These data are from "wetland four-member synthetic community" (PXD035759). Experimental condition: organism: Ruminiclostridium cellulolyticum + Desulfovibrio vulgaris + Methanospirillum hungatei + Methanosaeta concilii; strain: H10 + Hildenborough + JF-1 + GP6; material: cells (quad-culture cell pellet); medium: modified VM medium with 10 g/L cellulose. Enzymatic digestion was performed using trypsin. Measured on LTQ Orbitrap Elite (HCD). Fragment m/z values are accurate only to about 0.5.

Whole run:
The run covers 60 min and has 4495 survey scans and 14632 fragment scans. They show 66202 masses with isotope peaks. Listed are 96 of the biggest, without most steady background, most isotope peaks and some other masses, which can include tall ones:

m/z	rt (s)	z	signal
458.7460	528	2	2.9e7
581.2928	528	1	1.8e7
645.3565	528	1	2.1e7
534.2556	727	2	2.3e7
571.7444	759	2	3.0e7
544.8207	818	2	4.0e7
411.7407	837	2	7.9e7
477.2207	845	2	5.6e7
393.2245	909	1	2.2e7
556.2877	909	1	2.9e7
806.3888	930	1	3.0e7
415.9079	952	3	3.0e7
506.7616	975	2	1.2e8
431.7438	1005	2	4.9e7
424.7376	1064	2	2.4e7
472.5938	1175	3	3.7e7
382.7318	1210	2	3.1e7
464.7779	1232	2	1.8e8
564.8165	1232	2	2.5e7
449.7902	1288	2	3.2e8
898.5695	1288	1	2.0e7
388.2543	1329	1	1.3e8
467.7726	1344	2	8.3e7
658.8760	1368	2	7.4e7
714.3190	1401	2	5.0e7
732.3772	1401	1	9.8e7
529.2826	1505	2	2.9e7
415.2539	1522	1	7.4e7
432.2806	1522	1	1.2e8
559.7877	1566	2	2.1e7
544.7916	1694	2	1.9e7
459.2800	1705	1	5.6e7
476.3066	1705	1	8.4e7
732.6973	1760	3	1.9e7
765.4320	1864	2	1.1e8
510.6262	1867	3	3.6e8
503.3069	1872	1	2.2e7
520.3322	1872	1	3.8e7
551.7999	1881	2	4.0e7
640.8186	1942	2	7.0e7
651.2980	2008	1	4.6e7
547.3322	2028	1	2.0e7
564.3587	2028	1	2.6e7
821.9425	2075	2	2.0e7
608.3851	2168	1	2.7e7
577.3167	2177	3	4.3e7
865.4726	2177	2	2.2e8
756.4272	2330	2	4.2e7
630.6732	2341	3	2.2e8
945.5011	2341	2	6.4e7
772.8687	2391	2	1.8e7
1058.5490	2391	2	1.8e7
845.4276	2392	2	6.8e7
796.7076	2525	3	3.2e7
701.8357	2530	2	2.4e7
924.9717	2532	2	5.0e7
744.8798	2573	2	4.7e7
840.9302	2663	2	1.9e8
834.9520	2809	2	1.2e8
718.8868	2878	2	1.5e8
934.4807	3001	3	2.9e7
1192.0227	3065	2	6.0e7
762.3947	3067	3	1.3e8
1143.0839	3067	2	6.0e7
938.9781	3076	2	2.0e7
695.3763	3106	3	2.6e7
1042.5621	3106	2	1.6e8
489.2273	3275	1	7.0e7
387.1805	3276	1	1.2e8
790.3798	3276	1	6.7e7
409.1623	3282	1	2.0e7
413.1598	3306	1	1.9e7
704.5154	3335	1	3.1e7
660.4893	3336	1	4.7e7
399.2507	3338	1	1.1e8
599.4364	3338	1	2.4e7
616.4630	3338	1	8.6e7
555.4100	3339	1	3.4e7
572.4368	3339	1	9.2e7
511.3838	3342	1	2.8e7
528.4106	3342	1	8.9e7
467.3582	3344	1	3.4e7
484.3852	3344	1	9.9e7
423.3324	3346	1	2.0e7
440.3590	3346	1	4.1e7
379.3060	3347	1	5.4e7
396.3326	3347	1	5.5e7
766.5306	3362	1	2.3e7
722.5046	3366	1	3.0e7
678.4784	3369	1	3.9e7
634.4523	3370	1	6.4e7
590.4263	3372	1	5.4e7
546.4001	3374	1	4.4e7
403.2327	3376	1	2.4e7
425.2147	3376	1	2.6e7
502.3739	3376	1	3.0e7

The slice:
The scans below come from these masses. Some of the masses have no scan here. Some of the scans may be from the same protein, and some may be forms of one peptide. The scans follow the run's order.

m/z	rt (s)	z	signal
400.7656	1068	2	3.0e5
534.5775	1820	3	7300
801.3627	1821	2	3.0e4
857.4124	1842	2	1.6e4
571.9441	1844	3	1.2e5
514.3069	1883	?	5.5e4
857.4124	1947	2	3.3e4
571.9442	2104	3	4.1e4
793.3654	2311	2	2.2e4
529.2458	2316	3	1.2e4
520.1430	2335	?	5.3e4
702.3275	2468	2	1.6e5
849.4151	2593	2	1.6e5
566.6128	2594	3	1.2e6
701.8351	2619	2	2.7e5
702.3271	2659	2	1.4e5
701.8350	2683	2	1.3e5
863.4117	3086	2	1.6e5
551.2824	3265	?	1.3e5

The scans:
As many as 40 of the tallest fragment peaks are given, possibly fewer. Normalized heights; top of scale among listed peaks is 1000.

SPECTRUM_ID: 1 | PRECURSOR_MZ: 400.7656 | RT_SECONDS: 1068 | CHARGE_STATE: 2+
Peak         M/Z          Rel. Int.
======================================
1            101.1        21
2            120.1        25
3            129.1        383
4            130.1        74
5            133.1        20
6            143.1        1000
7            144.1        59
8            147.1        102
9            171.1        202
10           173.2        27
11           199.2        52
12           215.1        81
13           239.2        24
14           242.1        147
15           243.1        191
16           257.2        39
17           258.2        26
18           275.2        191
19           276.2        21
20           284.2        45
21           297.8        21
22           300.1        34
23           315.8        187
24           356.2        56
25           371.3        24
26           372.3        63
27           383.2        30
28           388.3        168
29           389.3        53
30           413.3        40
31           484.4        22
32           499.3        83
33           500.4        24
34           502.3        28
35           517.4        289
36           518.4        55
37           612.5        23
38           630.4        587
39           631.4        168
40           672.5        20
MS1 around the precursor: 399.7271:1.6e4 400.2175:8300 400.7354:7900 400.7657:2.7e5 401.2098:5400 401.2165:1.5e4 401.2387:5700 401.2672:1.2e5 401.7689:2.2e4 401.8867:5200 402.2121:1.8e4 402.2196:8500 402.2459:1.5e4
Fragment ions: 147.1 y1 +K, 275.2 y2 +K, 388.3 y3 +I, 517.4 y4 +E, 630.4 y5 +L, 315.8 y5(2+), 372.3 y6(2+) +L, 171.1 b2 +GL, 284.2 b3 +L, 413.3 b4 +E, 129.1 y1-H2O, 257.2 y2-H2O, 371.3 y3-NH3, 499.3 y4-H2O, 143.1 a2, 389.3 y3 13C, 518.4 y4 13C, 631.4 y5 13C
ID: GLLEIKK (prob. 99%)
Source protein: Extracellular solute-binding protein family 1 (Ccel_2112, B8I424)

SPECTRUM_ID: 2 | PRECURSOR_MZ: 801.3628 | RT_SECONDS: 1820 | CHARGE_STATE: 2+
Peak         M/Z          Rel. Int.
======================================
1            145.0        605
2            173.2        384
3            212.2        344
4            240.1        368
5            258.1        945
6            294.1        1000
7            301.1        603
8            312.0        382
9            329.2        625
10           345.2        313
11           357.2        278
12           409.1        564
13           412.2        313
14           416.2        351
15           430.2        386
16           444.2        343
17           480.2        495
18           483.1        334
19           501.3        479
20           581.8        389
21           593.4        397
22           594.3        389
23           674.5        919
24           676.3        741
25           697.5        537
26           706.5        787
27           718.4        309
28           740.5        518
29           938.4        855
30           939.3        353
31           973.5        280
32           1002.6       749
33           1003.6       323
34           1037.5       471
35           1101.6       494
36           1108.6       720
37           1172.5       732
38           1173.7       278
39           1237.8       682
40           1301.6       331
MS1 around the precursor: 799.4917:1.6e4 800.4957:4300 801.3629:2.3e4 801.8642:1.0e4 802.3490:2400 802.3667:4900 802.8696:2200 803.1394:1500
Fragment ions: 294.1 y2 +M[+15.9949]K, 409.1 y3 +D, 480.2 y4 +A, 593.4 y5 +I, 740.5 y6 +M[+15.9949], 444.2 y7(2+) +F, 1002.6 y8 +D, 1101.6 y9 +V, 1172.5 y10 +A, 1301.6 y11 +E, 173.2 b2 +TA, 301.1 b3 +Q, 430.2 b4 +E, 501.3 b5 +A, 412.2 b4-H2O, 145.0 a2, 1003.6 y8 13C, 1173.7 y10 13C
ID: TAQEAVDFM[+15.9949]IADM[+15.9949]K (prob. 99%)
Source protein: Extracellular solute-binding protein family 1 (Ccel_2112, B8I424)

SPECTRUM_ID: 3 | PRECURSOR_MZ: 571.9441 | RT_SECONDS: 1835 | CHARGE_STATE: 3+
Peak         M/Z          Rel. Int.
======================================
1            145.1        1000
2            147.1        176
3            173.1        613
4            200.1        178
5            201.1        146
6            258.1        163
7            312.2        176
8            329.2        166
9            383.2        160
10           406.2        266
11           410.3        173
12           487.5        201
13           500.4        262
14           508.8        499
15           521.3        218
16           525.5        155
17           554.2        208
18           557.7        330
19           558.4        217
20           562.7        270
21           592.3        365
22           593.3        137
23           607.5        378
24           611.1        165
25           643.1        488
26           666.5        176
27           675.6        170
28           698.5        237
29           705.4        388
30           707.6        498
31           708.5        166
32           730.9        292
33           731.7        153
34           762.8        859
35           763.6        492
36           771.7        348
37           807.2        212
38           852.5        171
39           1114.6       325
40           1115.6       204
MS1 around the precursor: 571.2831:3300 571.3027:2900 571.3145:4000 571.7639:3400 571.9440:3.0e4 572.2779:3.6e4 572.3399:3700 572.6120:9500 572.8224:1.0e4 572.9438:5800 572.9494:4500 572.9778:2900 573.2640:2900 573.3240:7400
Relative to scan 2, this peptide measures about 112.10 Da heavier. Recurring here: that scan's b2. Shifted by that mass: that scan's y2 to 406.2 (y3 here), y3 to 521.3 (y4 here), y4 to 592.3 (y5 here), y5 to 705.4 (y6 here), y6 to 852.5 (y7 here).
Fragment ions: 147.1 y1 +K, 406.2 y3 +MK, 521.3 y4 +D, 592.3 y5 +A, 705.4 y6 +I, 852.5 y7 +M[+15.9949], 500.4 y8(2+) +F, 1114.6 y9 +D, 557.7 y9(2+), 607.5 y10(2+) +V, 643.1 y11(2+) +A, 707.6 y12(2+) +E, 771.7 y13(2+) +Q, 807.2 y14(2+) +A, 173.1 b2 +TA, 258.1 y2-NH3, 698.5 y12-H2O(2+), 145.1 a2, 593.3 y5 13C, 1115.6 y9 13C
ID: TAQEAVDFM[+15.9949]IADMKK (prob. 99%)
Source protein: Extracellular solute-binding protein family 1 (Ccel_2112, B8I424)

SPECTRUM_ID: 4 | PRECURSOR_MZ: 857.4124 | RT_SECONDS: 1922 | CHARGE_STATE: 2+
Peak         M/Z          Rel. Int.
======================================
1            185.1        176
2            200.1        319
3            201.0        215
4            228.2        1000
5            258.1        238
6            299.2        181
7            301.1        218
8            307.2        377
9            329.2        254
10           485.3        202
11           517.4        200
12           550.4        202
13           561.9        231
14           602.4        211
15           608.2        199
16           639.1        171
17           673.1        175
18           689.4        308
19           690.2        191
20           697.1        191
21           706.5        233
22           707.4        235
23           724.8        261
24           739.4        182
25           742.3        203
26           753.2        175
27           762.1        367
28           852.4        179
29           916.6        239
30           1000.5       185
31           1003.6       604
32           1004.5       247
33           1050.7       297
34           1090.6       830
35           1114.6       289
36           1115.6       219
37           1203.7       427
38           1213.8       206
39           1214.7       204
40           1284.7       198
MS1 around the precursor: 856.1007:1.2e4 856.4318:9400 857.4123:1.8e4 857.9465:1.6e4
The same neutral mass as scan 3, at another charge. A modification may sit on another residue here, which would move the fragments between the two sites. The peaks in common include that scan's y7, y9 and y12(2+).
Fragment ions: 608.2 y5, 852.4 y7 +MI, 1114.6 y9 +DF, 1213.8 y10 +V, 1284.7 y11 +A, 707.4 y12(2+) +E, 301.1 b3 +TAQ, 258.1 y2-NH3, 1115.6 y9 13C
ID: TAQEAVDFMIADM[+15.9949]KK (prob. 85%) / TAQEAVDFM[+15.9949]IADMKK (prob. 5%)
Source protein: Extracellular solute-binding protein family 1 (Ccel_2112, B8I424)

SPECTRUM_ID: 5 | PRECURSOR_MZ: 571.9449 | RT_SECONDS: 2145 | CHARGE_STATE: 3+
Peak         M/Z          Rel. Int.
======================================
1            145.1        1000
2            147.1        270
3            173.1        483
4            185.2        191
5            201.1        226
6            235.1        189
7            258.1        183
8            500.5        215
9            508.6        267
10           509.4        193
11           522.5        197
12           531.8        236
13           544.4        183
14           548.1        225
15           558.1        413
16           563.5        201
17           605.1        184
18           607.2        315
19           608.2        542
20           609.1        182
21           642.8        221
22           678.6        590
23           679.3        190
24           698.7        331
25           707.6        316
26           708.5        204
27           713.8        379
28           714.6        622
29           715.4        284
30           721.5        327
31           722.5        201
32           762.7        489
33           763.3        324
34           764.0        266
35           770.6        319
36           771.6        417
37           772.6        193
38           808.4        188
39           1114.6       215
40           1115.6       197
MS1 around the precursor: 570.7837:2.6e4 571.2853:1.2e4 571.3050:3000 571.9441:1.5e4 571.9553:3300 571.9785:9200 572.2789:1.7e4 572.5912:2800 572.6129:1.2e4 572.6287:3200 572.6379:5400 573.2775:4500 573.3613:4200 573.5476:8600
Same precursor as scan 3, but 5 min later. A modification may sit on another residue here, which would move the fragments between the two sites. The peaks in common include scan 3's y1, y8(2+), y9, y9(2+), y10(2+), y11(2+), y12(2+) and y13(2+).
Fragment ions: 147.1 y1 +K, 608.2 y5, 721.5 y6 +I, 500.5 y8(2+) +FM, 1114.6 y9 +D, 558.1 y9(2+), 607.2 y10(2+) +V, 642.8 y11(2+) +A, 707.6 y12(2+) +E, 771.6 y13(2+) +Q, 173.1 b2 +TA, 258.1 y2-NH3, 145.1 a2, 609.1 y5 13C, 722.5 y6 13C
ID: TAQEAVDFMIADM[+15.9949]KK (prob. 99%)
Source protein: Extracellular solute-binding protein family 1 (Ccel_2112, B8I424)

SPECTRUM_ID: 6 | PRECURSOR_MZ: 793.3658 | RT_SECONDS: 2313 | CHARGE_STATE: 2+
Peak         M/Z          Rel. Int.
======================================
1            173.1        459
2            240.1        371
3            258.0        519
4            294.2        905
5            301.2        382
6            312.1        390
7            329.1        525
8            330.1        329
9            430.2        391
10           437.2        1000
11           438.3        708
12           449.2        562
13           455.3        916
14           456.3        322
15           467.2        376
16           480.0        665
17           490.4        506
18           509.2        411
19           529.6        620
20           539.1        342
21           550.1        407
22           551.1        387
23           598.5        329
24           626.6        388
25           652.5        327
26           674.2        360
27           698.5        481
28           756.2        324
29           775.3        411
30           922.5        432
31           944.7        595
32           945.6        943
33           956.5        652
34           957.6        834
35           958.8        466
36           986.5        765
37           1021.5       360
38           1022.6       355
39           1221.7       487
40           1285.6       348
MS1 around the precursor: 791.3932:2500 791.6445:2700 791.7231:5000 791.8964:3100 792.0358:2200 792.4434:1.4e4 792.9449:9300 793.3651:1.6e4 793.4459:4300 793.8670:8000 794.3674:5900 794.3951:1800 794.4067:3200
Relative to scan 2, this peptide measures about 15.99 Da lighter. Shared peaks include scan 2's b2, b3, b4 and y2. Shifted by that mass: scan 2's y8 to 986.5, y11 to 1285.6.
Fragment ions: 294.2 y2 +M[+15.9949]K, 986.5 y8, 1285.6 y11 +EAV, 173.1 b2 +TA, 301.2 b3 +Q, 430.2 b4 +E
ID: TAQEAVDFMIADM[+15.9949]K (prob. 90%)
Source protein: Extracellular solute-binding protein family 1 (Ccel_2112, B8I424)

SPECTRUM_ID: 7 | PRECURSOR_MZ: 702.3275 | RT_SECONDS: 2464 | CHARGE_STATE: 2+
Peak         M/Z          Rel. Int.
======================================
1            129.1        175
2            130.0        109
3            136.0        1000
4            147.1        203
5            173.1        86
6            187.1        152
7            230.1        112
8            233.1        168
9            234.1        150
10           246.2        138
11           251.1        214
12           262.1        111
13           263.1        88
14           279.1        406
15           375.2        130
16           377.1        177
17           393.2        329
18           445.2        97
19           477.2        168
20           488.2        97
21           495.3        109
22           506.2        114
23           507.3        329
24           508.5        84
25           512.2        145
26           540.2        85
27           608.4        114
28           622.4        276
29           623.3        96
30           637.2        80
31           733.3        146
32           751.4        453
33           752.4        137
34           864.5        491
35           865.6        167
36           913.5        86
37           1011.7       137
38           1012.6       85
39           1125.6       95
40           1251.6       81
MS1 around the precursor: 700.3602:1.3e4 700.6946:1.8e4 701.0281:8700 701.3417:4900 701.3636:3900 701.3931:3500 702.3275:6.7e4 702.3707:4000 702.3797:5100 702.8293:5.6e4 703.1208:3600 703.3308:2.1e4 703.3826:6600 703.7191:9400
Fragment ions: 147.1 y1 +K, 246.2 y2 +V, 507.3 y4 +NF, 622.4 y5 +N[+0.9840], 751.4 y6 +E, 864.5 y7 +L, 1011.7 y8 +F, 506.2 y8(2+), 1125.6 y9 +N, 279.1 b2 +YD, 540.2 b4 +NF, 129.1 y1-H2O, 733.3 y6-H2O, 375.2 b3-H2O, 251.1 a2, 512.2 a4, 393.2 b3 or y3, 508.5 y4 13C, 623.3 y5 13C, 752.4 y6 13C, 865.6 y7 13C, 1012.6 y8 13C
ID: YDNFLEN[+0.9840]NFVK (prob. 65%) / YDNFLENN[+0.9840]FVK (prob. 30%)
Source protein: Extracellular solute-binding protein family 1 (Ccel_2112, B8I424)

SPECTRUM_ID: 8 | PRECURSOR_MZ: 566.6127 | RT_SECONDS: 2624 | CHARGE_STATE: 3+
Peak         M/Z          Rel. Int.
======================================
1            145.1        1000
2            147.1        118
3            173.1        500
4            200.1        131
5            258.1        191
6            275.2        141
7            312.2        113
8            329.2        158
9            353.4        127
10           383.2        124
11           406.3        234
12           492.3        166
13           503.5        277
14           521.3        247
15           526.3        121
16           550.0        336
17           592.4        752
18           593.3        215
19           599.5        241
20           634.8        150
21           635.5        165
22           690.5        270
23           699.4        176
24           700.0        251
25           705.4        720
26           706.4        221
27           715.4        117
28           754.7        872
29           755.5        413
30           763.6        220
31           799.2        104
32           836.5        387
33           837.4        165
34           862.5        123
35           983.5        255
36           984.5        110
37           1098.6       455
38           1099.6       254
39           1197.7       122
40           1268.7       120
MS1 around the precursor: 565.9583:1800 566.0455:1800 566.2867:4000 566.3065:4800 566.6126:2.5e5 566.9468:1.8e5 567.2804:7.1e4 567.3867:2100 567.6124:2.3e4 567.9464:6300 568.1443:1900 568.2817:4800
Relative to scan 4, the neutral mass is about 15.99 Da lighter. Shifted by that mass: scan 4's y5 to 592.4, y7 to 836.5, y9 to 1098.6, y10 to 1197.7, y11 to 1268.7.
Fragment ions: 147.1 y1 +K, 275.2 y2 +K, 406.3 y3 +M, 521.3 y4 +D, 592.4 y5 +A, 705.4 y6 +I, 353.4 y6(2+), 836.5 y7 +M, 983.5 y8 +F, 492.3 y8(2+), 1098.6 y9 +D, 550.0 y9(2+), 1197.7 y10 +V, 599.5 y10(2+), 1268.7 y11 +A, 634.8 y11(2+), 699.4 y12(2+) +E, 763.6 y13(2+) +Q, 799.2 y14(2+) +A, 173.1 b2 +TA, 715.4 b7, 862.5 b8 +F, 258.1 y2-NH3, 690.5 y12-H2O(2+), 145.1 a2, 593.3 y5 13C, 706.4 y6 13C, 837.4 y7 13C, 984.5 y8 13C, 1099.6 y9 13C
ID: TAQEAVDFMIADMKK (prob. 99%)
Source protein: Extracellular solute-binding protein family 1 (Ccel_2112, B8I424)

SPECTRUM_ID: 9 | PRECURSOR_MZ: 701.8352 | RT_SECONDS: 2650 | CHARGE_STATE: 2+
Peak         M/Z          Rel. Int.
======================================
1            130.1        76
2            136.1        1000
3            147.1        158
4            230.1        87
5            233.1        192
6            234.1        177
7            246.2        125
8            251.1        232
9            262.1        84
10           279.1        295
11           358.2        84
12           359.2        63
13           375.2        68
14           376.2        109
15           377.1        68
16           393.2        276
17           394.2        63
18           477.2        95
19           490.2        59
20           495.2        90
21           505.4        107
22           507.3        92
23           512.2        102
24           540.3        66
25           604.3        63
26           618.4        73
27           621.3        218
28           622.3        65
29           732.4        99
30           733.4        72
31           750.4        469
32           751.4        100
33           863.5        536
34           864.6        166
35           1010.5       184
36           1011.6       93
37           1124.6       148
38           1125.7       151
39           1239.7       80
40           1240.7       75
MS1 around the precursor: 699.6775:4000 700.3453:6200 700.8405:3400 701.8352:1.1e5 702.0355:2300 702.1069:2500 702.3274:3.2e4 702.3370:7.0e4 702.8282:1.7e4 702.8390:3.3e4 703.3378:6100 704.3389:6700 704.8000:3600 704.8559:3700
Fragment ions: 147.1 y1 +K, 246.2 y2 +V, 507.3 y4 +NF, 621.3 y5 +N, 750.4 y6 +E, 863.5 y7 +L, 1010.5 y8 +F, 1124.6 y9 +N, 1239.7 y10 +D, 279.1 b2 +YD, 540.3 b4 +NF, 130.1 y1-NH3, 490.2 y4-NH3, 604.3 y5-NH3, 732.4 y6-H2O, 262.1 b2-NH3, 251.1 a2, 512.2 a4, 393.2 b3 or y3, 622.3 y5 13C, 751.4 y6 13C, 864.6 y7 13C, 1011.6 y8 13C, 1240.7 y10 13C
ID: YDNFLENNFVK (prob. 99%)
Source protein: Extracellular solute-binding protein family 1 (Ccel_2112, B8I424)

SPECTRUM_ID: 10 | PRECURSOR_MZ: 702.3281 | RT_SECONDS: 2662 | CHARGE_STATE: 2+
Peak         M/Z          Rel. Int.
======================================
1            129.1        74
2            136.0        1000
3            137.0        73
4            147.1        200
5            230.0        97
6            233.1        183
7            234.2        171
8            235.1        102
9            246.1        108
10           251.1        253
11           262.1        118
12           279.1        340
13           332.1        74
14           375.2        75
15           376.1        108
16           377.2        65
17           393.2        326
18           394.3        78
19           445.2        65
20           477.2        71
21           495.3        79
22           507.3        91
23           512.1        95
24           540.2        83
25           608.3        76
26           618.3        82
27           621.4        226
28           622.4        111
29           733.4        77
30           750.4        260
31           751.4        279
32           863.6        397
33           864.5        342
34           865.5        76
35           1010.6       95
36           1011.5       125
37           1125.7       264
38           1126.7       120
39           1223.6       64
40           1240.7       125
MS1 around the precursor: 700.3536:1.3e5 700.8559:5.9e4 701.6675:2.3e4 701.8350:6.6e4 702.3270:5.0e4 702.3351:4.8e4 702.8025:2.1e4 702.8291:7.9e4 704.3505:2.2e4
Against scan 9, the neutral mass is about 0.99 Da heavier. Shared peaks include scan 9's b2, y1, y2, y4, y5, y6, y7 and y8.
Fragment ions: 147.1 y1 +K, 246.1 y2 +V, 393.2 y3 +F, 507.3 y4 +N, 621.4 y5 +N, 750.4 y6 +E, 863.6 y7 +L, 1010.6 y8 +F, 1125.7 y9 +N[+0.9840], 1240.7 y10 +D, 279.1 b2 +YD, 1011.5 b8, 129.1 y1-H2O, 375.2 y3-H2O, 733.4 y6-NH3, 1223.6 y10-NH3, 251.1 a2, 622.4 y5 13C, 1126.7 y9 13C
ID: YDN[+0.9840]FLENNFVK (prob. 50%) / YDNFLEN[+0.9840]NFVK (prob. 35%) / YDNFLENN[+0.9840]FVK (prob. 5%)
Source protein: Extracellular solute-binding protein family 1 (Ccel_2112, B8I424)

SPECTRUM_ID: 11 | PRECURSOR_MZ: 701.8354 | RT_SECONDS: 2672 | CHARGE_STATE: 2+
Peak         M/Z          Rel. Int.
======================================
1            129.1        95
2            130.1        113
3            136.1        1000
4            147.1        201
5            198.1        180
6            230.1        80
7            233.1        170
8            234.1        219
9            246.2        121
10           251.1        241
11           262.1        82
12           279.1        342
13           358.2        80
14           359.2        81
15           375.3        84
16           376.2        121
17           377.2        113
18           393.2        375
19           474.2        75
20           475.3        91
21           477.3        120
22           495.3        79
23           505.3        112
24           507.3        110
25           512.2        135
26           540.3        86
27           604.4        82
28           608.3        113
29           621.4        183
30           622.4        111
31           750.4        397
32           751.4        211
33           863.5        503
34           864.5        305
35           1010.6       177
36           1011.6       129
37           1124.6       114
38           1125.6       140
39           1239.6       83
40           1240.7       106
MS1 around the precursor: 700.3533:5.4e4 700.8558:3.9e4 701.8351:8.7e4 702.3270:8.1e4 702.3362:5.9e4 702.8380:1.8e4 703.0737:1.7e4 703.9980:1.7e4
Same precursor as scan 9 and at about the same time. The peaks in common include that scan's y2, y4, y5, y6, y7, y8, y9 and y10.
Fragment ions: 147.1 y1 +K, 246.2 y2 +V, 507.3 y4 +NF, 621.4 y5 +N, 750.4 y6 +E, 863.5 y7 +L, 1010.6 y8 +F, 1124.6 y9 +N, 1239.6 y10 +D, 279.1 b2 +YD, 393.2 b3 +N, 540.3 b4 +F, 129.1 y1-H2O, 130.1 y1-NH3, 604.4 y5-NH3, 376.2 b3-NH3, 251.1 a2, 512.2 a4, 375.3 y3-H2O or b3-H2O, 751.4 y6 13C, 864.5 y7 13C, 1011.6 y8 13C
ID: YDNFLENNFVK (prob. 99%)
Source protein: Extracellular solute-binding protein family 1 (Ccel_2112, B8I424)

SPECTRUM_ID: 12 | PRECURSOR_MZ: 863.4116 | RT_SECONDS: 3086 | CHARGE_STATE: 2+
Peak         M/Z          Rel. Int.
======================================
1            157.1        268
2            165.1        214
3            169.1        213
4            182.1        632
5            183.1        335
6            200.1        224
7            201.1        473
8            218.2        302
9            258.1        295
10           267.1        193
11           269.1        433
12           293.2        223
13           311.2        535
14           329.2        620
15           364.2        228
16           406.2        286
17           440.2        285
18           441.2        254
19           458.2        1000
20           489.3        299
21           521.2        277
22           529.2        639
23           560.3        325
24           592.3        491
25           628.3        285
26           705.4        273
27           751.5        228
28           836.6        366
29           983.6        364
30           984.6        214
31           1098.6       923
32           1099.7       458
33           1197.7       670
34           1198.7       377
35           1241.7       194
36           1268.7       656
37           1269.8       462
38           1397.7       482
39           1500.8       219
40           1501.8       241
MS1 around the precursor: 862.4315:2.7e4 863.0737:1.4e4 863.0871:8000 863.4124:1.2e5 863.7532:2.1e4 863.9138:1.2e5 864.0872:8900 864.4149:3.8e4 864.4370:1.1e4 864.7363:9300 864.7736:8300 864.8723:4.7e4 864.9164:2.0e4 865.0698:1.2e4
Compared with scan 8, this peptide measures about 27.99 Da heavier. Shared peaks include that scan's y4, y5, y6, y7, y8, y9, y10 and y11. Moved by the same mass: scan 8's b2 to 201.1.
Fragment ions: 406.2 y3 +MKK, 521.2 y4 +D, 592.3 y5 +A, 705.4 y6 +I, 836.6 y7 +M, 983.6 y8 +F, 1098.6 y9 +D, 1197.7 y10 +V, 1268.7 y11 +A, 1397.7 y12 +E, 201.1 b2 +[+27.9949]-TA, 329.2 b3 +Q, 458.2 b4 +E, 529.2 b5 +A, 628.3 b6 +V, 258.1 y2-NH3, 311.2 b3-H2O, 440.2 b4-H2O, 984.6 y8 13C, 1099.7 y9 13C, 1198.7 y10 13C, 1269.8 y11 13C
ID: [+27.9949]-TAQEAVDFMIADMKK (prob. 85%)
Source protein: Extracellular solute-binding protein family 1 (Ccel_2112, B8I424)

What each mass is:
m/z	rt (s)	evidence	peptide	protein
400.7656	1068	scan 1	GLLEIKK	Extracellular solute-binding protein family 1 (B8I424)
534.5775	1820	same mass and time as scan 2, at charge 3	TAQEAVDFM[+15.9949]IADM[+15.9949]K	Extracellular solute-binding protein family 1 (B8I424)
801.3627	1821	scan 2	TAQEAVDFM[+15.9949]IADM[+15.9949]K	Extracellular solute-binding protein family 1 (B8I424)
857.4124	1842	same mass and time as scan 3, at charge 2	TAQEAVDFM[+15.9949]IADMKK	Extracellular solute-binding protein family 1 (B8I424)
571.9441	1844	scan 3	TAQEAVDFM[+15.9949]IADMKK	Extracellular solute-binding protein family 1 (B8I424)
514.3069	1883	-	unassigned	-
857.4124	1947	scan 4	TAQEAVDFMIADM[+15.9949]KK (site uncertain)	Extracellular solute-binding protein family 1 (B8I424)
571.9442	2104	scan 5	TAQEAVDFMIADM[+15.9949]KK	Extracellular solute-binding protein family 1 (B8I424)
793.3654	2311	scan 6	TAQEAVDFMIADM[+15.9949]K	Extracellular solute-binding protein family 1 (B8I424)
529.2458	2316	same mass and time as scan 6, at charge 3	TAQEAVDFMIADM[+15.9949]K	Extracellular solute-binding protein family 1 (B8I424)
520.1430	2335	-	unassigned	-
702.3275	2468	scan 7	YDNFLEN[+0.9840]NFVK (site uncertain)	Extracellular solute-binding protein family 1 (B8I424)
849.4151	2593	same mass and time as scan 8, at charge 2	TAQEAVDFMIADMKK	Extracellular solute-binding protein family 1 (B8I424)
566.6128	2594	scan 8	TAQEAVDFMIADMKK	Extracellular solute-binding protein family 1 (B8I424)
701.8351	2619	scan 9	YDNFLENNFVK	Extracellular solute-binding protein family 1 (B8I424)
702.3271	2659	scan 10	YDN[+0.9840]FLENNFVK (site uncertain)	Extracellular solute-binding protein family 1 (B8I424)
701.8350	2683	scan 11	YDNFLENNFVK	Extracellular solute-binding protein family 1 (B8I424)
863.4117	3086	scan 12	[+27.9949]-TAQEAVDFMIADMKK	Extracellular solute-binding protein family 1 (B8I424)
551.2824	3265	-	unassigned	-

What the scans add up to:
- Scans 1, 2, 3, 4, 5, 6, 7, 8, 9, 10, 11 and 12: 4 peptides of Extracellular solute-binding protein family 1 (Ccel_2112, B8I424). These scans cover residues 409-426 and 429-443 of its 449 residues.